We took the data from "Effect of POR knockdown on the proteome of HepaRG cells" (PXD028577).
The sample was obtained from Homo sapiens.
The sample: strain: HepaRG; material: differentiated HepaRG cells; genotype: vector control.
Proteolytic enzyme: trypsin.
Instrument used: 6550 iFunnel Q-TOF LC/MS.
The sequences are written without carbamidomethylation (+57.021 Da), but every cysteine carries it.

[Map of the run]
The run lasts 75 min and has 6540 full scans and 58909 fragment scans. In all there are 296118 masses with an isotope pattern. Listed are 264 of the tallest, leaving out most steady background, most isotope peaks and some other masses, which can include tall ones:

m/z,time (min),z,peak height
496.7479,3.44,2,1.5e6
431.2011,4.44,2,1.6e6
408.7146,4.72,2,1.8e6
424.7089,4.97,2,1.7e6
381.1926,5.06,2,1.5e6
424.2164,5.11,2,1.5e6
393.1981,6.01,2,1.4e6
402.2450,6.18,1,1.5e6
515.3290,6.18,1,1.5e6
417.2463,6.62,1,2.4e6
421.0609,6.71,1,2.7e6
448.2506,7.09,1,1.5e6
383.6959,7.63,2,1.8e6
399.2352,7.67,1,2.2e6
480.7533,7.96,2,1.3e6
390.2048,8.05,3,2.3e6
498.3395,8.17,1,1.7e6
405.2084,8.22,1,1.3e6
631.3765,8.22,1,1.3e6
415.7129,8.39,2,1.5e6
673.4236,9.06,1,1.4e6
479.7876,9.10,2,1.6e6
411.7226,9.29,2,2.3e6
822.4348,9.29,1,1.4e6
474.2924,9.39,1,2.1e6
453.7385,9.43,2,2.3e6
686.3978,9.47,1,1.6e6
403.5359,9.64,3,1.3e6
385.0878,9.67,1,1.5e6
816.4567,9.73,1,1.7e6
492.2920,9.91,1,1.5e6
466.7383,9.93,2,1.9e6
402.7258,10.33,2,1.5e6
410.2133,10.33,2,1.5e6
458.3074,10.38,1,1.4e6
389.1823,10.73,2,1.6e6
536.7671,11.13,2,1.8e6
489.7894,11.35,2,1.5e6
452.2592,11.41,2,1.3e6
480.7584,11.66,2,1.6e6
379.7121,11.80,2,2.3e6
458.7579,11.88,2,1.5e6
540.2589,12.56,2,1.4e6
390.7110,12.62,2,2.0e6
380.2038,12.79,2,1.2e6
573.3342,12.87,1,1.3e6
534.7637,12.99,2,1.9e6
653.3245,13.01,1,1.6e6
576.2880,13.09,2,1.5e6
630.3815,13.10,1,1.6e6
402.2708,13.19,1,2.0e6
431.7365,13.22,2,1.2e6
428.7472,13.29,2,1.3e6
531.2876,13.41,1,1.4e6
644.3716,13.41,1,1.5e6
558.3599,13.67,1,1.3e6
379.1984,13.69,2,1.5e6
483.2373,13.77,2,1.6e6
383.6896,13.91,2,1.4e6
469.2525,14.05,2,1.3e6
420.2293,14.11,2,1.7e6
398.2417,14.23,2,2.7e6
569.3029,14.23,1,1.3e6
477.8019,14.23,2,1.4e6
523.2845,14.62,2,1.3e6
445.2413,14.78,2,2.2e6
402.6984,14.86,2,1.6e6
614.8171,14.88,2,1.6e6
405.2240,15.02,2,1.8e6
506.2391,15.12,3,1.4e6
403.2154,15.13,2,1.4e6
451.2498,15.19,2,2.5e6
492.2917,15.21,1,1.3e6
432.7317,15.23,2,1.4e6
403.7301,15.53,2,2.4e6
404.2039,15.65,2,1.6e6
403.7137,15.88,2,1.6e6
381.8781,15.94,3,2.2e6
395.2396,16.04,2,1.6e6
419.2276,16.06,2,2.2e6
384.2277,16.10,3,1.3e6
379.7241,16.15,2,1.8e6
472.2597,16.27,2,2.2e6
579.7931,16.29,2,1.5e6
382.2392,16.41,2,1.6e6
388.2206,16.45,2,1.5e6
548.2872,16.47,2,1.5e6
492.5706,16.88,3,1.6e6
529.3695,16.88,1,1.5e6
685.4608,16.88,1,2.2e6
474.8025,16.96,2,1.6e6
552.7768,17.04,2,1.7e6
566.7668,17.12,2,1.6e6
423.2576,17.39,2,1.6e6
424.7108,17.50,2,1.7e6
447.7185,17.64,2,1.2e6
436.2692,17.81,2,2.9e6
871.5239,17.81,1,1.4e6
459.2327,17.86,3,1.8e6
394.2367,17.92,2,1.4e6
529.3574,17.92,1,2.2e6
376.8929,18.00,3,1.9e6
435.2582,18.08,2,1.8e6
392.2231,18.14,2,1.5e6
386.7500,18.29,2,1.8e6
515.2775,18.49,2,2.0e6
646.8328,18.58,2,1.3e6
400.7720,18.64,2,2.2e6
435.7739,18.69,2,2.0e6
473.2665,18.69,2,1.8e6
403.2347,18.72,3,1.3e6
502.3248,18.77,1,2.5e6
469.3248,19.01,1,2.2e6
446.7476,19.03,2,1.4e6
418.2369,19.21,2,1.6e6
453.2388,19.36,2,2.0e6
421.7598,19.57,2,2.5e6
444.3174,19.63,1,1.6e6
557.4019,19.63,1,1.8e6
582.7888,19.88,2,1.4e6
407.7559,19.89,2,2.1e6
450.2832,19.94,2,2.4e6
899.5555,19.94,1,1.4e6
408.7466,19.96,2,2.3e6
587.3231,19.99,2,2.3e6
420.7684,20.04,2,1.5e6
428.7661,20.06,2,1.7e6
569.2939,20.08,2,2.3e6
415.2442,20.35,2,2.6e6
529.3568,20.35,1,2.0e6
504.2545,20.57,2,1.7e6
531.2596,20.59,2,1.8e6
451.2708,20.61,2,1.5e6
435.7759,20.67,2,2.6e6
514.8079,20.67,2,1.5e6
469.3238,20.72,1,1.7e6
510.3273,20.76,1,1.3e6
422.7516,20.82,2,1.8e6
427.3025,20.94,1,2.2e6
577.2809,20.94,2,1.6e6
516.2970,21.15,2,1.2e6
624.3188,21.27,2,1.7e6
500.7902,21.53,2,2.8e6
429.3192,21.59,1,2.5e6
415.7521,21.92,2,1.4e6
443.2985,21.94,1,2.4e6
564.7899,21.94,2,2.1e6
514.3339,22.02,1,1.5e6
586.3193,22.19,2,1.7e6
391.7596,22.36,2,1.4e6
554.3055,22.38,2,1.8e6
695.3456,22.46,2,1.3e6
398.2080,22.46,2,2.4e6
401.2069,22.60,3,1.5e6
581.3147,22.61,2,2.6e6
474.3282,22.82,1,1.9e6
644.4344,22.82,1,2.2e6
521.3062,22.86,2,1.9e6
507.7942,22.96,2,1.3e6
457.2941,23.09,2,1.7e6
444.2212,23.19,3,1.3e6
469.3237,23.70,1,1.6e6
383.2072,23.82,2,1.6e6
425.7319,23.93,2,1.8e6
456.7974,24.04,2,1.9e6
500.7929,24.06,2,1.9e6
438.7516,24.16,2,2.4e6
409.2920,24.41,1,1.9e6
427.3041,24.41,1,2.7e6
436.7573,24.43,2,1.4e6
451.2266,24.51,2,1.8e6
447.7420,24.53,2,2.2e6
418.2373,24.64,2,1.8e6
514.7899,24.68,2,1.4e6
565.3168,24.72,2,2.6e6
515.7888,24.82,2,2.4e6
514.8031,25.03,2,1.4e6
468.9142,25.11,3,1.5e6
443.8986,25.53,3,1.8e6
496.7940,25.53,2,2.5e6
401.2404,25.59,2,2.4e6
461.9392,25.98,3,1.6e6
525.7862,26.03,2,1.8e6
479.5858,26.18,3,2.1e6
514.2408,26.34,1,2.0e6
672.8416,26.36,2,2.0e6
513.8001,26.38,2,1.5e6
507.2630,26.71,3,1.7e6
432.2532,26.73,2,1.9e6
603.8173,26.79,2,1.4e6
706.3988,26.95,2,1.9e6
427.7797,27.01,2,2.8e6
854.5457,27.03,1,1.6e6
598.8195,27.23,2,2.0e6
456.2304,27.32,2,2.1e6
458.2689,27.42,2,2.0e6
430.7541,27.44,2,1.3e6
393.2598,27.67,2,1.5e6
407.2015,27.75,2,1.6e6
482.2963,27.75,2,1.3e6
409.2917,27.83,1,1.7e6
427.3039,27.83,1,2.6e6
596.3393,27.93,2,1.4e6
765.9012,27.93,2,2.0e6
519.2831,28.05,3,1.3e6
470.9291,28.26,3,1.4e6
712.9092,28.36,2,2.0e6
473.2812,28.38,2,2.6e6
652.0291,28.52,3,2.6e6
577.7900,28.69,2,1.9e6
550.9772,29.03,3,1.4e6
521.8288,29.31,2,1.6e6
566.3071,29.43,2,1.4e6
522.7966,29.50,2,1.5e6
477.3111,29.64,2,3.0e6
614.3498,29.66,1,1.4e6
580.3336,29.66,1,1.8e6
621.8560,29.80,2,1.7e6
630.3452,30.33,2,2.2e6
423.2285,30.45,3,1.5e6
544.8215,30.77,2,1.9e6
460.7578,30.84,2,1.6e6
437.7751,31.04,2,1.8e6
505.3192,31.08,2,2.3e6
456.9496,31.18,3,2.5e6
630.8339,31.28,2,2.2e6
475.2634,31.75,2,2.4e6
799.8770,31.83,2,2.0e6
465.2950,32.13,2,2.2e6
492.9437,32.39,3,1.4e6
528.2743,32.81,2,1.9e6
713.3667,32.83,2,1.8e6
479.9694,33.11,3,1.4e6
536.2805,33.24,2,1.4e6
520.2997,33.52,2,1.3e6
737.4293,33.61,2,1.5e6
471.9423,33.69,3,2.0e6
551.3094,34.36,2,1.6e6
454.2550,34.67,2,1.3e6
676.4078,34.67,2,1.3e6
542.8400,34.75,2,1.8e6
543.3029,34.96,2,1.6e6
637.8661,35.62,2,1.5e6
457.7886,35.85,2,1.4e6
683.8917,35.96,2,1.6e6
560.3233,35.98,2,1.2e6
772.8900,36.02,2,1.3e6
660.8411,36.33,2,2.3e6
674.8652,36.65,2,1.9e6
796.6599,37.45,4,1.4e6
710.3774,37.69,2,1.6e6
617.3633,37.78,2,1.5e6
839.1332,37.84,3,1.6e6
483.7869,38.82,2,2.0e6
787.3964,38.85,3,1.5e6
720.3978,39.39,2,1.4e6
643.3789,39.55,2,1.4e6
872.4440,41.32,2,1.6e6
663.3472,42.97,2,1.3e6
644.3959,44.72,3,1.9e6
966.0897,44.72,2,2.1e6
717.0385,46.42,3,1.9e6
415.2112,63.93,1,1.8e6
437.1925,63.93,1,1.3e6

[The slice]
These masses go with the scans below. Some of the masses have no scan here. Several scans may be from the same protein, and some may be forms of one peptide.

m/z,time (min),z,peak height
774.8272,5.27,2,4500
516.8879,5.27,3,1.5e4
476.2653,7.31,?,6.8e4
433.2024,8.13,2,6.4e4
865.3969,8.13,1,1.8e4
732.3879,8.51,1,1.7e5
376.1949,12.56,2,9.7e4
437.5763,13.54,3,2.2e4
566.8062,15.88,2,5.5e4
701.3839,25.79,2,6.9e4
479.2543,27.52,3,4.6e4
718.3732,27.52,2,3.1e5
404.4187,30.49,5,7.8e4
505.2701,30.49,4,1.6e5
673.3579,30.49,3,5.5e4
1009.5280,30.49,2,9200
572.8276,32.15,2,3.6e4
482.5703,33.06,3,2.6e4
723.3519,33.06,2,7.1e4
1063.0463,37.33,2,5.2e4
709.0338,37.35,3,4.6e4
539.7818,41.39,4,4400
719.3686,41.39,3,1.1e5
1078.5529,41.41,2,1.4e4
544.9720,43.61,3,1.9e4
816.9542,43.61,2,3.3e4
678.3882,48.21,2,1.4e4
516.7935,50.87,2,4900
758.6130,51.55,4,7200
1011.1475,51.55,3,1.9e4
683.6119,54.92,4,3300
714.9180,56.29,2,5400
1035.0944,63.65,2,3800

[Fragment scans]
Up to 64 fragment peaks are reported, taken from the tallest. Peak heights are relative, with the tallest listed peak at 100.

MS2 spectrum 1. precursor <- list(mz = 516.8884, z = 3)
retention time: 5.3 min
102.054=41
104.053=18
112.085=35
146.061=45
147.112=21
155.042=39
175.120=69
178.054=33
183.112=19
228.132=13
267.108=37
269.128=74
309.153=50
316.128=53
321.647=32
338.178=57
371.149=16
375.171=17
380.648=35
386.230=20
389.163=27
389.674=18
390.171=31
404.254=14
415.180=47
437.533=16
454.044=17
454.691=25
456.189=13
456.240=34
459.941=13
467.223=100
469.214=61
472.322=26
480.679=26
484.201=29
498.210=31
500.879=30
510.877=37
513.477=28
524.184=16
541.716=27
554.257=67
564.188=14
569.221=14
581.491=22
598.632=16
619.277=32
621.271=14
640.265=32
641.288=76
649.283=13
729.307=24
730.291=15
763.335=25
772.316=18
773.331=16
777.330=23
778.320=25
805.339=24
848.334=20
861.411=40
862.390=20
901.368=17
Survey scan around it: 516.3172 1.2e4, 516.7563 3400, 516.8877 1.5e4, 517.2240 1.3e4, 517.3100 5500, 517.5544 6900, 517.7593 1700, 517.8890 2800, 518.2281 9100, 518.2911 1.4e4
Annotation: y1 +R 175.120; y2 +Y 338.178; y3 +E 467.223; y4 +S 554.257; y5 +S 641.288; y6 +M 772.316; y7 +E 901.368; b7 777.330; b7(2+) 389.163; b8(2+) +M 454.691; b9(2+) +S 498.210; b10(2+) +S 541.716; y12-H2O(2+) 730.291; b4-H2O 415.180; b6-NH3(2+) 316.128; b7-NH3(2+) 380.648; precursor-H2O(3+) 510.877; imm. E 102.054; imm. M 104.053
Leading candidate: AHHSSQEMSSEYR
Estimated confidence: 0.99
Source protein: Ethanolamine-phosphate cytidylyltransferase (PCYT2, Q99447)

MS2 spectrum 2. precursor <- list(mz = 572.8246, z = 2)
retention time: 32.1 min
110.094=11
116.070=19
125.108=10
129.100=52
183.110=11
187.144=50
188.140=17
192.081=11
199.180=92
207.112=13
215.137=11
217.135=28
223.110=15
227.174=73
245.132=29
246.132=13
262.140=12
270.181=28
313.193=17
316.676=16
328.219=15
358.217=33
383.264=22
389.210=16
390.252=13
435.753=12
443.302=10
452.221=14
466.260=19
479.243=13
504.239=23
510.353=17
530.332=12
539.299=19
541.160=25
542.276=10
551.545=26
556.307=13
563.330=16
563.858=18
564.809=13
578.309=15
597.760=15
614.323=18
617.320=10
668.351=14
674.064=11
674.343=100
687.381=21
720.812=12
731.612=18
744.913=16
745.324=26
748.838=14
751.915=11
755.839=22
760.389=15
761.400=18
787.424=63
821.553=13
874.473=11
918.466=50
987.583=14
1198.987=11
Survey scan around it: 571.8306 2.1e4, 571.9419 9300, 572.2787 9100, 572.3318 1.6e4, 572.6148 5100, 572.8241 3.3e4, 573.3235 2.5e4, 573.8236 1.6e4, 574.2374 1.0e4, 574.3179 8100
Annotation: y4 389.210; y5 +D 504.239; y6 +L 617.320; y7 +G 674.343; y8 +L 787.424; y9 +M 918.466; b2 +LL 227.174; b3 +M 358.217; y1-H2O 129.100; a2 199.180
Leading candidate: LLMLGLDNAGK
Estimated confidence: 0.99
Source protein: ADP-ribosylation factor-like protein 2 (ARL2, P36404)
Likely also present: GVLLFGPPGTGK, charge 2, m/z 571.83; its peaks: b3 270.181; b4 383.264; b5 530.332; y6 556.307

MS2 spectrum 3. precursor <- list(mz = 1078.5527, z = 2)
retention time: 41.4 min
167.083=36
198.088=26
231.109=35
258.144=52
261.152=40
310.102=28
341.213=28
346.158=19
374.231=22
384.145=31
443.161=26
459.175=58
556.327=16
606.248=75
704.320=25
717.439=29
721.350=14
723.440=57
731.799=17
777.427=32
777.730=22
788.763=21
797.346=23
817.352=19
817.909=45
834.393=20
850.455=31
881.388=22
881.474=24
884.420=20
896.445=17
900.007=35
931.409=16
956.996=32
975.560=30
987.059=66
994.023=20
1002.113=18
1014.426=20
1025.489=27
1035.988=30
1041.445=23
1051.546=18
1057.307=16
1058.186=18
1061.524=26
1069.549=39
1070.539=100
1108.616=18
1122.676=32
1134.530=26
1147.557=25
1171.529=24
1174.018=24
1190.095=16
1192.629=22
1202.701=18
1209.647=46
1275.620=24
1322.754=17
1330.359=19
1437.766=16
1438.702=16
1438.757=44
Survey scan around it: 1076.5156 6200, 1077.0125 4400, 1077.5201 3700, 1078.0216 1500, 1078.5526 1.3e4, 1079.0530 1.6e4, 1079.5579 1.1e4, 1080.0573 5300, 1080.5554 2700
Annotation: y2 +NK 261.152; y3 +L 374.231; y7 881.474; y9 +VQ 1108.616; y10 +T 1209.647; y11 +L 1322.754; y12 +D 1437.766; y16(2+) 956.996; b4 459.175; b5 +F 606.248; b10 1147.557; b11 +Q 1275.620; y10-NH3 1192.629; b7-NH3 817.352; precursor-H2O(2+) 1069.549
Leading candidate: NENTFLDLTVQQIEHLNK
Estimated confidence: 0.99
Source protein: UTP--glucose-1-phosphate uridylyltransferase (UGP2, Q16851)

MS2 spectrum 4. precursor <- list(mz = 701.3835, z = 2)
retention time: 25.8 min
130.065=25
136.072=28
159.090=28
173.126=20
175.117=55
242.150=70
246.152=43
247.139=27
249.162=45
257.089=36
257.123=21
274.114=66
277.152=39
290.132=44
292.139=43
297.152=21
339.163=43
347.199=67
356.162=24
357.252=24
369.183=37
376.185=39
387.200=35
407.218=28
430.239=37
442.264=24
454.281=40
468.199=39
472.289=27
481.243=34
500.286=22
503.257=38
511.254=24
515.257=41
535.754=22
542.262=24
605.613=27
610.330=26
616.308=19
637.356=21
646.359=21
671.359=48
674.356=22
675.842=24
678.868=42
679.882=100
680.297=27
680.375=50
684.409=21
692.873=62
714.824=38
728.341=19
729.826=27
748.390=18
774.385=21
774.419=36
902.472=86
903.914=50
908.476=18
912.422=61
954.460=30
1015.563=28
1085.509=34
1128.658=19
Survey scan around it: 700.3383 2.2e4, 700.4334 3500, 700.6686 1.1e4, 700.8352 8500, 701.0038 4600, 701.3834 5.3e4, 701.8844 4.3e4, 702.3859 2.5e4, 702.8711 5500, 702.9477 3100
Annotation: y1 +R 175.117; y7 774.419; y9 +QI 1015.563; y10 +L 1128.658; b2 +SW 274.114; b3 +L 387.200; b4 +Q 515.257; b3-H2O 369.183; b5-H2O 610.330; precursor-NH3(2+) 692.873; imm. W 159.090
Leading candidate: SWLQIGIVSWGR
Estimated confidence: 0.90
Source protein: Serine protease 38 (PRSS38, A1L453)

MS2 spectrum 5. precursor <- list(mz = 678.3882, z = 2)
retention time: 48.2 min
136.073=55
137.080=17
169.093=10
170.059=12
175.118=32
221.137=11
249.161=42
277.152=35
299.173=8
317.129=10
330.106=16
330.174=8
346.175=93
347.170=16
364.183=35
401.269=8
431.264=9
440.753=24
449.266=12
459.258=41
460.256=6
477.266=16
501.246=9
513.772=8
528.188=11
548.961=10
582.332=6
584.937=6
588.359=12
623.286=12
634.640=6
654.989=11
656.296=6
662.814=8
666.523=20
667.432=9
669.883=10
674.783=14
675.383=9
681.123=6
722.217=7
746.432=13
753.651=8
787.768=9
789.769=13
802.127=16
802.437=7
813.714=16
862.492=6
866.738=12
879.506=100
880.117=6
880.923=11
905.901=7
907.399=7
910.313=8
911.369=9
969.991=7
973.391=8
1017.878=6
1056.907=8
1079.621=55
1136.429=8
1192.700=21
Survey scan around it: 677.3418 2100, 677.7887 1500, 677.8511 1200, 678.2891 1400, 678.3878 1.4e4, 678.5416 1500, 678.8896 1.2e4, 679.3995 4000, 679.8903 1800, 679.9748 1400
Annotation: y1 +R 175.118; y4 +FFL 582.332; y7 +PTV 879.506; y9 +SI 1079.621; y10 +L 1192.700; b2 +YL 277.152; b3 +S 364.183; b4 +I 477.266; y7-NH3 862.492; b3-H2O 346.175; b4-H2O 459.258; a2 249.161; precursor-NH3(2+) 669.883; imm. Y 136.073
Leading candidate: YLSIPTVFFLR
Estimated confidence: 0.99
Source protein: UDP-glucuronosyltransferase 1A3 (UGT1A3, P35503)

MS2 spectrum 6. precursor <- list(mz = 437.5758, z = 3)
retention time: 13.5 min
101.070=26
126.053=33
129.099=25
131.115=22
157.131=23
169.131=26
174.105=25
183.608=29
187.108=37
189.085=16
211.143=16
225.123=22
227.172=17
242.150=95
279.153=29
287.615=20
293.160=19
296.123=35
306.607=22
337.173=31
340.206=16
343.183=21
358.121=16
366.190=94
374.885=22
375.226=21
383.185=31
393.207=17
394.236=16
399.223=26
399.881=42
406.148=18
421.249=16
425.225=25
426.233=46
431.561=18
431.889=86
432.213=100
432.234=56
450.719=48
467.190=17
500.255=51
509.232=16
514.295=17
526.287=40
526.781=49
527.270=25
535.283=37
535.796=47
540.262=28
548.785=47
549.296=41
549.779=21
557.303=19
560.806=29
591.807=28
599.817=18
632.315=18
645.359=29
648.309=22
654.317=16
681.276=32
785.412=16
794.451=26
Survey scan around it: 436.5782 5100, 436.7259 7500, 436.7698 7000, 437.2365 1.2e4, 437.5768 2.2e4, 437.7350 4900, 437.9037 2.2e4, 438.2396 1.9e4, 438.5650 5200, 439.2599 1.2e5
Annotation: y9(2+) 535.283; y10(3+) +Q 399.881; b2 +LQ 242.150; y9-H2O(2+) 526.287; y9-NH3(2+) 526.781; b2-NH3 225.123; imm. Q 101.070
Leading candidate: LQQTQSLHSLR
Estimated confidence: 0.60
Source protein: DNA fragmentation factor subunit alpha (DFFA, O00273), if the peptide is right

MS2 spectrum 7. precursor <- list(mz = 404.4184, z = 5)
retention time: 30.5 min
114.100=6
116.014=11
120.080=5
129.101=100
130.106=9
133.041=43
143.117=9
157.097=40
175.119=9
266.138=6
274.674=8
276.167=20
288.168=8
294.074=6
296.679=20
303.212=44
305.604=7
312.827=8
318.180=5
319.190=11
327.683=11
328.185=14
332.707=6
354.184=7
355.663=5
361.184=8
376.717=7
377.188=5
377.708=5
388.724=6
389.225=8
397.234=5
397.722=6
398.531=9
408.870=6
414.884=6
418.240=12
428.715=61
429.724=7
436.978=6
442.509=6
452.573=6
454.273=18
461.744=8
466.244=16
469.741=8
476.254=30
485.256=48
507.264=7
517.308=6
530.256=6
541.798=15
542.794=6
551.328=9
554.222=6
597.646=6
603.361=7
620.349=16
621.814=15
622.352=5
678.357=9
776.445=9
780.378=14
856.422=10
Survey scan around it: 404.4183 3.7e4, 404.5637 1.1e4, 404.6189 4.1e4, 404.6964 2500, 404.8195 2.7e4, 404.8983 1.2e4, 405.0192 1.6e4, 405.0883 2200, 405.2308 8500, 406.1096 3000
Annotation: y1 +R 175.119; y2 +K 303.212; y3 +D 418.240; y4 +V 517.308; y5(2+) +H 327.683; y7 +SD 856.422; y7(2+) 428.715; y8(2+) +L 485.256; y9(2+) +L 541.798; y10(2+) +C 621.814; y10(3+) 414.884; y11(2+) +L 678.357; y11(3+) 452.573; y16(3+) 597.646; b2 +GV 157.097; b9 776.445; b9(2+) 388.724; y8-H2O(2+) 476.254; a2 129.101; imm. C(cam) 133.041
Leading candidate: GVAGAHGLLCLLSDHVDKR
Estimated confidence: 0.99
Source protein: Glyoxylate reductase/hydroxypyruvate reductase (GRHPR, Q9UBQ7)

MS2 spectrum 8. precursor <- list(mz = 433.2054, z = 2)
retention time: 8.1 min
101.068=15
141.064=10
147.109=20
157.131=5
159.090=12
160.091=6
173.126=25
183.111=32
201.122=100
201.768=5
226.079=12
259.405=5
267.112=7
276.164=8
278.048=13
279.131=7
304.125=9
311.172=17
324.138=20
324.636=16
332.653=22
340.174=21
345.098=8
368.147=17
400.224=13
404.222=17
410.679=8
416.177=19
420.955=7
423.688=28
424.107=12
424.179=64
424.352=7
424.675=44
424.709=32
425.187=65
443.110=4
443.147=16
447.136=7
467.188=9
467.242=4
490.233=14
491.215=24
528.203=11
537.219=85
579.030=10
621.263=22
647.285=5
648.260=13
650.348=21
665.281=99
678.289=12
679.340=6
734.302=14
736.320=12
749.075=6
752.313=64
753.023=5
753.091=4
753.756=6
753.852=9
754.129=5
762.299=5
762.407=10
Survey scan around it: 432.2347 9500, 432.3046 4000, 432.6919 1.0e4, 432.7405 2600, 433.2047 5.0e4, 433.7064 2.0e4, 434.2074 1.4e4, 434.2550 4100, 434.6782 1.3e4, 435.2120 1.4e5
Annotation: y4 537.219; y5 +Q 665.281; y6 +S 752.313; b2 +LS 201.122; y5-NH3 648.260; y5-NH3(2+) 324.636; y6-H2O 734.302; y6-NH3(2+) 368.147; b2-H2O 183.111; b3-H2O 311.172; a2 173.126
Leading candidate: LSQACMR
Estimated confidence: 0.98
Source protein: 3-hydroxyisobutyryl-CoA hydrolase, mitochondrial (HIBCH, Q6NVY1)

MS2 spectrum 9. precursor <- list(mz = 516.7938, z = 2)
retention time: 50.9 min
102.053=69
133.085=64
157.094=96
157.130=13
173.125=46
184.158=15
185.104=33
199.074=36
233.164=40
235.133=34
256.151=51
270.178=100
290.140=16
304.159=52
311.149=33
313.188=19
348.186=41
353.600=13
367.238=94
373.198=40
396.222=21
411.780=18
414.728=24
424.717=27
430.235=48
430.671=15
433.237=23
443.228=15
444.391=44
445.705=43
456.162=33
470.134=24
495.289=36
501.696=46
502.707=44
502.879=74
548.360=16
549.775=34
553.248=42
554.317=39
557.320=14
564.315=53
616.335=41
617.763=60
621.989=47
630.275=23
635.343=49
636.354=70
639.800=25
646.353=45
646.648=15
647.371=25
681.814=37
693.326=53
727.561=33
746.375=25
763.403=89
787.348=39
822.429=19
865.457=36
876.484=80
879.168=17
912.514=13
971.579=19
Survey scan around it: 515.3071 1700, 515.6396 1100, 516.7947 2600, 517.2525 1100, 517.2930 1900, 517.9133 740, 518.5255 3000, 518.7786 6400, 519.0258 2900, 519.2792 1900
Annotation: y2 +ER 304.159; y4 +FL 564.315; y5 +A 635.343; y6 +Q 763.403; y7 +L 876.484; b1 +[Carbamyl]-L 157.094; b2 +L 270.178; b5 +QAF 616.335; y6-NH3 746.375; y6-H2O(2+) 373.198; y7-NH3(2+) 430.235; imm. E 102.053
Leading candidate: [Carbamyl]-LLQAFLER
Estimated confidence: 0.90
Source protein: Exportin-2 (CSE1L, P55060)

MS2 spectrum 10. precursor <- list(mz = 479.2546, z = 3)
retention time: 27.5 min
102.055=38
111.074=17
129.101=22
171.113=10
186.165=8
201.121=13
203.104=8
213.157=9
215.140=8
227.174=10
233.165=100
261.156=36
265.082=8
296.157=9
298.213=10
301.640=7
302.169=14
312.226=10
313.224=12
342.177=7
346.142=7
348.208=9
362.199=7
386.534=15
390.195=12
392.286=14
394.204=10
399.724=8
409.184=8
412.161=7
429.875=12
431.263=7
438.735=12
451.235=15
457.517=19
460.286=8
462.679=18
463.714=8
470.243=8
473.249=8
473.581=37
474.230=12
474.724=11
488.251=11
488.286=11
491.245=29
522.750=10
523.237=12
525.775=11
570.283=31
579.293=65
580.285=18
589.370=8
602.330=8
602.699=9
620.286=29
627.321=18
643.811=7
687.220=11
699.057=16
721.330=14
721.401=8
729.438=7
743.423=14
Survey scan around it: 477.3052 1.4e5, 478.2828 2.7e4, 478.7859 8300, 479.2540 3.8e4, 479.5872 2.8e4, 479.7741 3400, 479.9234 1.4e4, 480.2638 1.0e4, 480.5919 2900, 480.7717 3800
Annotation: y3 +NEK 390.195; y4 +T 491.245; y5 +E 620.286; y6 +T 721.330; b2 +LF 261.156; b4 +IG 431.263; b5 +G 488.286; y1-H2O 129.101; y5-H2O(2+) 301.640; y7-H2O(2+) 409.184; y10-H2O(2+) 522.750; y10-NH3(2+) 523.237; y11-H2O(2+) 579.293; a2 233.165; precursor-H2O(3+) 473.249; precursor-NH3(3+) 473.581; int(GGLN) 342.177; imm. E 102.055
Leading candidate: LFIGGLNTETNEK
Estimated confidence: 0.99
Source protein: RNA-binding motif protein, X chromosome (RBMX, P38159) (or a close relative)

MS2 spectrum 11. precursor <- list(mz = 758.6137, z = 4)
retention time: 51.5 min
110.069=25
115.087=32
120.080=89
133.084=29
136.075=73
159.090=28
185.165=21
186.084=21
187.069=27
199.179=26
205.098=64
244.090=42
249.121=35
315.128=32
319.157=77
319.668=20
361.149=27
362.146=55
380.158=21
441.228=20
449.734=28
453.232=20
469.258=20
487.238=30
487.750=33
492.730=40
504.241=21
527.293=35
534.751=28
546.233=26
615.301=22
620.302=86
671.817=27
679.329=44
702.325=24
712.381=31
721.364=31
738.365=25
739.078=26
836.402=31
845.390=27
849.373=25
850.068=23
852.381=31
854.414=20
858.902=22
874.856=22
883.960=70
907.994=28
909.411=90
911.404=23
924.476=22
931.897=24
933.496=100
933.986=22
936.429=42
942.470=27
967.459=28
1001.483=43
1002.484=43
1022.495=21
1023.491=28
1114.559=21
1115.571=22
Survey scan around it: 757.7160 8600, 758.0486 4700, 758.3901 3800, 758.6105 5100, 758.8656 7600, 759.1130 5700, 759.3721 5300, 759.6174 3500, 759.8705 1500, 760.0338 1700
Annotation: y3 +GDK 319.157; y6 +PGF 620.302; y9 +GMT 909.411; y10 +L 1022.495; b4 441.228; b8 854.414; b9 +F 1001.483; b10 +I 1114.559; b12(2+) +NE 679.329; b8-H2O 836.402; b9-NH3(2+) 492.730; int(NEA) 315.128; int(IENF) 504.241; imm. H 110.069; imm. F 120.080; imm. Y 136.075; b9 13C 1002.484; b10 13C 1115.571
Leading candidate: GVFHGIENFINEASYMSILGMTPGFGDK
Estimated confidence: 0.90
Source protein: Glutamate dehydrogenase 1, mitochondrial (GLUD1, P00367)

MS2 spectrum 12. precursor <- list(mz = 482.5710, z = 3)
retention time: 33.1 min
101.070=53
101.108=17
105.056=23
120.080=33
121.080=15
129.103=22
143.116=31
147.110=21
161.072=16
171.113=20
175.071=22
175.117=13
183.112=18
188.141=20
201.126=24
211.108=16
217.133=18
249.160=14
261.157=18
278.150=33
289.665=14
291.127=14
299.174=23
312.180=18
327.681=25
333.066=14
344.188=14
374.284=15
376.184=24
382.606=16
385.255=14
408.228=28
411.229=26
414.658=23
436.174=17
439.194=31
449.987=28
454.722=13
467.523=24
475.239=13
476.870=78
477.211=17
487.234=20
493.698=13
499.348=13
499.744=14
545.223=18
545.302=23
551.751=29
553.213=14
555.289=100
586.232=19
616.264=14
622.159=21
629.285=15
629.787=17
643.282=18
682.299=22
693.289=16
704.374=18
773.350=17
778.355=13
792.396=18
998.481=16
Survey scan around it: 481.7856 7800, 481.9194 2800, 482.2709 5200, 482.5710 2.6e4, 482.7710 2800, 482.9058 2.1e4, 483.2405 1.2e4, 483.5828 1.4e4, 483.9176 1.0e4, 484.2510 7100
Annotation: y1 +K 147.110; y2 +N 261.157; y3 +F 408.228; y4 +F 555.289; y4(2+) 278.150; y5(2+) +V 327.681; b2 +AV 171.113; b3 +Q 299.174; b5 +MG 487.234; y1-H2O 129.103; y9-H2O 998.481; y9-H2O(2+) 499.744; y11-H2O(2+) 629.285; y11-NH3(2+) 629.787; a2 143.116; imm. Q 101.070; imm. K 101.108; imm. F 120.080
Leading candidate: AVQMGMSSVFFNK
Estimated confidence: 0.99
Source protein: Cytosolic 10-formyltetrahydrofolate dehydrogenase (ALDH1L1, O75891)

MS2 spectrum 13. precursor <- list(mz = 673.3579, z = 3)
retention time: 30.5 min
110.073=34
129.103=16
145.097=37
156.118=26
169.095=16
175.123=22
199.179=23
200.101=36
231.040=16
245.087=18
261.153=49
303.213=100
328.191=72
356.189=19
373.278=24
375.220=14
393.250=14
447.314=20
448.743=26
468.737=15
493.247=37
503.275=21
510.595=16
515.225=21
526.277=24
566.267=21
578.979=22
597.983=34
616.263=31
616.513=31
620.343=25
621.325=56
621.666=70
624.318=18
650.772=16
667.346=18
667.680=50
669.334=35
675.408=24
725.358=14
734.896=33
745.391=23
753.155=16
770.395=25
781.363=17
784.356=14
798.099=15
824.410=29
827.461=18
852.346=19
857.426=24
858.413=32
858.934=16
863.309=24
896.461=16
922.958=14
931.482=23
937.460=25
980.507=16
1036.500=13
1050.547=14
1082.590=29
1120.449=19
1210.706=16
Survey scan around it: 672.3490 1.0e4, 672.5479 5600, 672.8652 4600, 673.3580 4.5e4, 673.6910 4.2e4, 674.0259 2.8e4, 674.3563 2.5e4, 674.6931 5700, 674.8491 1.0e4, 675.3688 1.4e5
Annotation: y2 +KR 303.213; y9 1082.590; y12(2+) +LLC 734.896; y17(2+) 931.482; y17(3+) 621.325; b5 356.189; b6 +H 493.247; b10(2+) 468.737; b17(2+) 858.413; y15-NH3(2+) 858.934; y17-NH3(2+) 922.958; a2 129.103; precursor-H2O(3+) 667.346; precursor-NH3(3+) 667.680; int(AGA) 200.101; imm. H 110.073
Leading candidate: GVAGAHGLLCLLSDHVDKR
Estimated confidence: 0.90
Source protein: Glyoxylate reductase/hydroxypyruvate reductase (GRHPR, Q9UBQ7)

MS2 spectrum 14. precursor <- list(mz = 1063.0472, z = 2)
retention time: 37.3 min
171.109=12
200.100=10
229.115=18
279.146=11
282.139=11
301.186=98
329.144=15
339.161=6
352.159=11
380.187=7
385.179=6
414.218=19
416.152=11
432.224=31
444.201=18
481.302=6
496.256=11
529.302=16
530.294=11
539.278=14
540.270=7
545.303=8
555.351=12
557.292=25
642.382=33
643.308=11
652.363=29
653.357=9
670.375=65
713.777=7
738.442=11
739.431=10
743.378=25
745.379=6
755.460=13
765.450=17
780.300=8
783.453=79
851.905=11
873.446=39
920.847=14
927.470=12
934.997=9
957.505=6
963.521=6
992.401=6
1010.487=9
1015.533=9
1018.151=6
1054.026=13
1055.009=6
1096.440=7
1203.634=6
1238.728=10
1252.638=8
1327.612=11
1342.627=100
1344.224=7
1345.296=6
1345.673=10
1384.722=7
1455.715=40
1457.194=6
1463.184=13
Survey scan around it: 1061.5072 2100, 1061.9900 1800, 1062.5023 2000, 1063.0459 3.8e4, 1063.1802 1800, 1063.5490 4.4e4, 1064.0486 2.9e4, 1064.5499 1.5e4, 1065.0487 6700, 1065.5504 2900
Annotation: y3 +PGK 301.186; y4 +M 432.224; y5 +I 545.303; y9 873.446; y13 1342.627; y14 +L 1455.715; b5 444.201; b6 +L 557.292; b7 +I 670.375; b8 +L 783.453; b12 1252.638; y4-H2O 414.218; b6-H2O 539.278; b7-H2O 652.363; b8-H2O 765.450; a7 642.382; a8 755.460; precursor-H2O(2+) 1054.026; int(PGSS) 329.144
Leading candidate: SGLGELILPENEPGSSIMPGK
Estimated confidence: 0.90
Source protein: Fumarate hydratase, mitochondrial (FH, P07954)

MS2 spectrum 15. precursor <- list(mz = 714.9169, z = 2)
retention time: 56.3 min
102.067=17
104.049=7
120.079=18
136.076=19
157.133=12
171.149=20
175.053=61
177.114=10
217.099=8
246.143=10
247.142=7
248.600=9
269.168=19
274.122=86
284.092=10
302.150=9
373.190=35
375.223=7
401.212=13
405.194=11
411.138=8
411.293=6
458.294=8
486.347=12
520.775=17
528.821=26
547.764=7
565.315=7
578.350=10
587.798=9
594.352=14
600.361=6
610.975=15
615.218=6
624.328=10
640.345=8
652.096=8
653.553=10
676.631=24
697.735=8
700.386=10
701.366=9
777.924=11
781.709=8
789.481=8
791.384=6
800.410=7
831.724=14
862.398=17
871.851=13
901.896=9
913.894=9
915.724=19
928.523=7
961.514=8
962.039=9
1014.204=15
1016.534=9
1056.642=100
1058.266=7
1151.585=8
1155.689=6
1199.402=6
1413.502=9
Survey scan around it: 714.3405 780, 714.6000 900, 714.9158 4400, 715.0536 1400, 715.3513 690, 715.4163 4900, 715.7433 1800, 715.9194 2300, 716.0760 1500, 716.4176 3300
Annotation: y4 458.294; y7 +ALF 789.481; y10 +PVA 1056.642; y10(2+) 528.821; y11 +V 1155.689; y11(2+) 578.350; b1 +[Carbamyl]-M 175.053; b2 +V 274.122; b3 +V 373.190; b6 +PVA 640.345; imm. M 104.049; imm. F 120.079
Leading candidate: [Carbamyl]-MVVPVAALFTPLK
Estimated confidence: 0.40
Source protein: Protein transport protein Sec23A (SEC23A, Q15436), if the peptide is right

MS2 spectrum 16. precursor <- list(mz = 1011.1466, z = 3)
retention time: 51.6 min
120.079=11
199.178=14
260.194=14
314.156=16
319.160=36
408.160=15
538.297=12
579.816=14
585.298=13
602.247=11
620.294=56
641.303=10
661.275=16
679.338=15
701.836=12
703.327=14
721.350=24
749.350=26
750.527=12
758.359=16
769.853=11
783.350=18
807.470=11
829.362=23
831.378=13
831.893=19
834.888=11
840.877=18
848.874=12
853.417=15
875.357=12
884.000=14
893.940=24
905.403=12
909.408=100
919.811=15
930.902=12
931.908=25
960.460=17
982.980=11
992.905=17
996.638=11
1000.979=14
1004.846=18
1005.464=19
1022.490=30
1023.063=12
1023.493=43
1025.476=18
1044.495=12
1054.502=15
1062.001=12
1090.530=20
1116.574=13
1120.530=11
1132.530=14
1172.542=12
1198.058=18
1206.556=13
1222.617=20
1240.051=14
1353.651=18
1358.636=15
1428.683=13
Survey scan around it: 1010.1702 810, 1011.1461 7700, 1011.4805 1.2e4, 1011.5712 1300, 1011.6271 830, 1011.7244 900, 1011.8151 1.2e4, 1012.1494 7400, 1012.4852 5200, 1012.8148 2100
Same neutral mass as scan 11, in a different charge state and at about the same time. Shared peaks include that scan's b12(2+), y3, y6, y9 and y10.
Annotation: y3 +GDK 319.160; y6 +PGF 620.294; y7 +T 721.350; y9 +GM 909.408; y10 +L 1022.490; y12 +SI 1222.617; y13 +M 1353.651; b12(2+) 679.338; b13 +A 1428.683; b14(2+) +S 758.359; b16(2+) +YM 905.403; b18(2+) +SI 1005.464; b19(2+) +L 1062.001; b20(2+) +G 1090.530; b22(2+) +MT 1206.556; y7-H2O 703.327; b14-H2O(2+) 749.350; b15-NH3(2+) 831.378; b22-NH3(2+) 1198.058; imm. F 120.079
Leading candidate: GVFHGIENFINEASYMSILGMTPGFGDK
Estimated confidence: 0.90
Source protein: Glutamate dehydrogenase 1, mitochondrial (GLUD1, P00367)

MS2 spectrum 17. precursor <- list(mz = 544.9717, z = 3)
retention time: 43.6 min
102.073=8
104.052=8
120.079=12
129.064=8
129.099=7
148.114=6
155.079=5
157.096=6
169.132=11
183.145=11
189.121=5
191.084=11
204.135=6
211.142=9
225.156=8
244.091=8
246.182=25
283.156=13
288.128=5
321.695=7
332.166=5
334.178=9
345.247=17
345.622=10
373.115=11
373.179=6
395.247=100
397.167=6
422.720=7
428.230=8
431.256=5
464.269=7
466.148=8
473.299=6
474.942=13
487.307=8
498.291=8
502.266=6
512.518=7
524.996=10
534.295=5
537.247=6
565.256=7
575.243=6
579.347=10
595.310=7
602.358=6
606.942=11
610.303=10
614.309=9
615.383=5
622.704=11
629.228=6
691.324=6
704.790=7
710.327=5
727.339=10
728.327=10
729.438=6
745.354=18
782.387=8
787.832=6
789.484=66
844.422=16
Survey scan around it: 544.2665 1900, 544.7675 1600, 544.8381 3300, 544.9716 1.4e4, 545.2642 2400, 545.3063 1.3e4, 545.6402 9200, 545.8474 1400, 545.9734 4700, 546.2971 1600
Annotation: y2 +VK 246.182; y3 +V 345.247; y5 +YA 579.347; y7 +PL 789.484; y7(2+) 395.247; y9(2+) +GV 473.299; b3 +SML 332.166; b5 +DQ 575.243; b7 +LG 745.354; b8 +V 844.422; b7-H2O 727.339; b7-NH3 728.327; a2 191.084; int(GV) 157.096; int(PL) 211.142; int(DQ) 244.091; int(YAV) 334.178; imm. M 104.052
Leading candidate: SMLDQLGVPLYAVVK
Estimated confidence: 0.99
Source protein: Peroxiredoxin-like 2A (PRXL2A, Q9BRX8)

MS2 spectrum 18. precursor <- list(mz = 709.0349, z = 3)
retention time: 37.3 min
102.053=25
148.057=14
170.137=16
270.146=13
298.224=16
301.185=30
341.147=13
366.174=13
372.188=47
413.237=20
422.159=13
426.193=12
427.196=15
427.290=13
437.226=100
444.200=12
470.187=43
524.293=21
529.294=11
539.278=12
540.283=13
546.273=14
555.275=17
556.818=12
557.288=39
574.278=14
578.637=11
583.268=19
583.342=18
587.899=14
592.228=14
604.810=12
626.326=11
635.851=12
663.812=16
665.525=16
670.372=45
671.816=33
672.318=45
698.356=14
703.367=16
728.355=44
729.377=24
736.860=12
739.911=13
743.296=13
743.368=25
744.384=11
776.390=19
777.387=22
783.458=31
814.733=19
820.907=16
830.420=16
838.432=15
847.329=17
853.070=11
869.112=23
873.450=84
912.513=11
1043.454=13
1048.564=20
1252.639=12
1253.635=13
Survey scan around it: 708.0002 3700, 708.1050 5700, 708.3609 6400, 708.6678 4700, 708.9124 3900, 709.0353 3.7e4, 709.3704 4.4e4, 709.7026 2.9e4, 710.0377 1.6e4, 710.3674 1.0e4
Same neutral mass as scan 14, at another charge and at about the same time. The peaks in common include that scan's b6, b7, b8, b12, y3 and y9.
Annotation: y3 +PGK 301.185; y8 776.390; y9 +P 873.450; y9(2+) 437.226; y13(2+) 671.816; y14(2+) +L 728.355; b6 557.288; b7 +I 670.372; b8 +L 783.458; b12 1252.639; b5-H2O 426.193; b6-H2O 539.278; a6 529.294; int(LGEL) 413.237; int(PENE) 470.187; imm. E 102.053; y13(2+) 13C 672.318; b12 13C 1253.635
Leading candidate: SGLGELILPENEPGSSIMPGK
Estimated confidence: 0.90
Source protein: Fumarate hydratase, mitochondrial (FH, P07954)

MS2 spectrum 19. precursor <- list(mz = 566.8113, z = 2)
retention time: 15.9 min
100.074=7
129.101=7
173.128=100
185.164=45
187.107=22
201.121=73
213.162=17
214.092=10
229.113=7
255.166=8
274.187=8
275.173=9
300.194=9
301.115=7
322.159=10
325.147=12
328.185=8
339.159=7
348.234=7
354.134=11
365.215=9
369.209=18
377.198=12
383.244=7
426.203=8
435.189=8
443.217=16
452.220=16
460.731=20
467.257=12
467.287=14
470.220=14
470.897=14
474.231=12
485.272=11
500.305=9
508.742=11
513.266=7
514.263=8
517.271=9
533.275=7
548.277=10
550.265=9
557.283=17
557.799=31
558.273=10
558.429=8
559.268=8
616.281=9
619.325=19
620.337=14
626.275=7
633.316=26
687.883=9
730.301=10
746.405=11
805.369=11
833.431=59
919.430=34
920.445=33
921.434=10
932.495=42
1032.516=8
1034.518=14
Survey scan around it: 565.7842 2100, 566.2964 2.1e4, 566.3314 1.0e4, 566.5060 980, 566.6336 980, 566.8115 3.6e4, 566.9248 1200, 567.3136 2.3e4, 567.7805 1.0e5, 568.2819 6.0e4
Annotation: y2 +QK 275.173; y5 +TQE 633.316; y6 +L 746.405; y7 +S 833.431; y8 +V 932.495; b2 +TV 201.121; b3 +V 300.194; b5 +SL 500.305; y1-H2O 129.101; y4-H2O 514.263; y5-NH3 616.281; b4-H2O 369.209; a2 173.128; precursor-H2O(2+) 557.799
Leading candidate: TVVSLTQEQK
Estimated confidence: 0.99
Source protein: ATP-dependent translocase ABCB1 (ABCB1, P08183)
Likely also present: VLDNAIETEK, charge 2, m/z 566.30; its peaks: b3 328.185; y3 377.198; b5 513.266; y5 619.325; y8 919.430; y9 1032.516

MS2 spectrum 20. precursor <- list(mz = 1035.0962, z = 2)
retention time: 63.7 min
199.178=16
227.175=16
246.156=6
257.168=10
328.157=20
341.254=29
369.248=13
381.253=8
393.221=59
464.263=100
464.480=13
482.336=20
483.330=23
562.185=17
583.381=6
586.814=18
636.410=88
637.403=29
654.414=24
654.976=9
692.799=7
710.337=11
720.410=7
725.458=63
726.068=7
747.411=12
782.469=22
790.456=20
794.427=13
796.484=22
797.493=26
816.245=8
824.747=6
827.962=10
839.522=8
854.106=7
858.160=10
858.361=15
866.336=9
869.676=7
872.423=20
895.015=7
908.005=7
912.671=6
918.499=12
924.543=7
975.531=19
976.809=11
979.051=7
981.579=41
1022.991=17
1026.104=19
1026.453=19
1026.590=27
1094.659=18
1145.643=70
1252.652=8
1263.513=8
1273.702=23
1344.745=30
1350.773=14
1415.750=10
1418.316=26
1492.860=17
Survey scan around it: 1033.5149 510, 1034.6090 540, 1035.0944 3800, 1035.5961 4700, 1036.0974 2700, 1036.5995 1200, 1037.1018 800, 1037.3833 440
Annotation: y2 +AR 246.156; y3 +F 393.221; y4 +A 464.263; y8 790.456; y9 +Q 918.499; y10 +G 975.531; y12 +GI 1145.643; y13 +Q 1273.702; y14 +A 1344.745; y15 +A 1415.750; y17(2+) +TA 794.427; b3 +[Carbamyl]-VII 369.248; b4 +L 482.336; b5 +T 583.381; b6 +A 654.414; b7 +A 725.458; b8 +A 796.484; b9 +Q 924.543; b10 +G 981.579; b11 +I 1094.659; b14 +GQA 1350.773; b16 +AA 1492.860; b6-H2O 636.410; a3 341.254; precursor-H2O(2+) 1026.104; precursor-NH3(2+) 1026.590; int(II) 227.175
Leading candidate: [Carbamyl]-VIILTAAAQGIGQAAALAFAR
Estimated confidence: 0.90
Source protein: Dehydrogenase/reductase SDR family member 6 (BDH2, Q9BUT1)

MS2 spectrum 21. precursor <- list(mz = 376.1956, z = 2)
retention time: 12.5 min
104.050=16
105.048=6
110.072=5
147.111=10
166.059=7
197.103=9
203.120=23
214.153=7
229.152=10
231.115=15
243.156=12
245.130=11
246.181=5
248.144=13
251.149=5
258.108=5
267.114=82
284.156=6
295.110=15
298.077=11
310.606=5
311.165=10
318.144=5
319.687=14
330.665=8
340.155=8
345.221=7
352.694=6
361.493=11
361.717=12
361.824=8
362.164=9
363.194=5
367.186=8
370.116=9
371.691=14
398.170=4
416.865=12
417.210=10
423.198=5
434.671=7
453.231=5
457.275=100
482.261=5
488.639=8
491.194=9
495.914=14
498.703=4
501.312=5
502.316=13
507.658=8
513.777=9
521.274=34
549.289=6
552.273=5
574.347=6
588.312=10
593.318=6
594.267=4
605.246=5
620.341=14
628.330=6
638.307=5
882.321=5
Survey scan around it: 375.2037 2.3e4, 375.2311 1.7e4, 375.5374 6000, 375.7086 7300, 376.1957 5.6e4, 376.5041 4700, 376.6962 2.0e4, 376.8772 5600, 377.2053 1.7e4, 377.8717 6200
Annotation: y1 +K 147.111; y2 +V 246.181; y5 +SGM 521.274; y6 +V 620.341; b2 +MV 231.115; b3 +S 318.144; y2-NH3 229.152; y4-NH3 417.210; a2 203.120; precursor-H2O(2+) 367.186; imm. M 104.050
Leading candidate: MVSGMVK
Estimated confidence: 0.95
Source protein: Lysine--tRNA ligase (KARS1, Q15046)

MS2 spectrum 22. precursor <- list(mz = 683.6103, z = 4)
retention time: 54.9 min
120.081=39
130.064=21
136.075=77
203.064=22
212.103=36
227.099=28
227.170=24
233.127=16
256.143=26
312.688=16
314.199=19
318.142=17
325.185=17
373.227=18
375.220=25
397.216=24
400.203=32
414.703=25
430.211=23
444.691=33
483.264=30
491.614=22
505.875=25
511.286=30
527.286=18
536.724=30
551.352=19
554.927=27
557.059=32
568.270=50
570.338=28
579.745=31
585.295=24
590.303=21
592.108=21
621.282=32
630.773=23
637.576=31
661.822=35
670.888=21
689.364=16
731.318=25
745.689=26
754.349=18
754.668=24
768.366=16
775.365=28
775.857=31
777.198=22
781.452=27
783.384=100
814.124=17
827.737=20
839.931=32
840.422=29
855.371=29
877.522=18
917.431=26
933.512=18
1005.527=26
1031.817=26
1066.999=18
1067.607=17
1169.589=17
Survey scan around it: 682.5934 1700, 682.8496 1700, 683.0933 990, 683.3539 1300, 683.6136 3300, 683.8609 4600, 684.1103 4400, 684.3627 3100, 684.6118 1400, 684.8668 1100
Annotation: y8 1005.527; y12(2+) 783.384; y13(2+) +I 839.931; b5 511.286; b5(2+) 256.143; b10(2+) 527.286; imm. Y 136.075
Leading candidate: KEPVGVCGIIIPWNYPLMMLSWK
Estimated confidence: 0.60
Source protein: Cytosolic 10-formyltetrahydrofolate dehydrogenase (ALDH1L1, O75891), if the peptide is right

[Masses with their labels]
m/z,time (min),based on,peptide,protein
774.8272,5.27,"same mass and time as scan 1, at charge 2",AHHSSQEMSSEYR,PCYT2
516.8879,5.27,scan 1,AHHSSQEMSSEYR,PCYT2
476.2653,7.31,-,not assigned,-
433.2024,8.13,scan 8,LSQACMR,HIBCH
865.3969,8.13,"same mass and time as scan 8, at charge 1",LSQACMR,HIBCH
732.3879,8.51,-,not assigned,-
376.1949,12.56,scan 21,MVSGMVK,KARS1
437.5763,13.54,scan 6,LQQTQSLHSLR (uncertain),"DFFA, if the peptide is right"
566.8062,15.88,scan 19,TVVSLTQEQK,ABCB1
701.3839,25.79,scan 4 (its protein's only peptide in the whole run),SWLQIGIVSWGR,PRSS38 (rests on one peptide)
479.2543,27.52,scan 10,LFIGGLNTETNEK,RBMX (or a close relative)
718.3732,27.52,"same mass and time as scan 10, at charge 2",LFIGGLNTETNEK,RBMX (or a close relative)
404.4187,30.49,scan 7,GVAGAHGLLCLLSDHVDKR,GRHPR
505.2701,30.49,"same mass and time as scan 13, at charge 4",GVAGAHGLLCLLSDHVDKR,GRHPR
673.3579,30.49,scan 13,GVAGAHGLLCLLSDHVDKR,GRHPR
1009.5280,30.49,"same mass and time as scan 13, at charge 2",GVAGAHGLLCLLSDHVDKR,GRHPR
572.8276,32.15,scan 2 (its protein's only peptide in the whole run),LLMLGLDNAGK,ARL2 (rests on one peptide)
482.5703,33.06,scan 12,AVQMGMSSVFFNK,ALDH1L1
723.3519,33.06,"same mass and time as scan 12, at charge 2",AVQMGMSSVFFNK,ALDH1L1
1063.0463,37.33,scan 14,SGLGELILPENEPGSSIMPGK,FH
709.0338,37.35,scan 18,SGLGELILPENEPGSSIMPGK,FH
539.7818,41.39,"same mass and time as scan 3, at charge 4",NENTFLDLTVQQIEHLNK,UGP2
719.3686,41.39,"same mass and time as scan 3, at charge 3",NENTFLDLTVQQIEHLNK,UGP2
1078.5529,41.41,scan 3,NENTFLDLTVQQIEHLNK,UGP2
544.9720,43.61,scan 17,SMLDQLGVPLYAVVK,PRXL2A
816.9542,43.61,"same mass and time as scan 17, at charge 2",SMLDQLGVPLYAVVK,PRXL2A
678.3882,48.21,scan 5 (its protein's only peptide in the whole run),YLSIPTVFFLR,UGT1A3 (rests on one peptide)
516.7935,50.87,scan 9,[Carbamyl]-LLQAFLER,CSE1L
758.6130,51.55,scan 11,GVFHGIENFINEASYMSILGMTPGFGDK,GLUD1
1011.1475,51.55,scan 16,GVFHGIENFINEASYMSILGMTPGFGDK,GLUD1
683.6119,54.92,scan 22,KEPVGVCGIIIPWNYPLMMLSWK (uncertain),"ALDH1L1, if the peptide is right"
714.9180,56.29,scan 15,[Carbamyl]-MVVPVAALFTPLK (only a guess),"SEC23A, if the peptide is right"
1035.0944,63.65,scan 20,[Carbamyl]-VIILTAAAQGIGQAAALAFAR,BDH2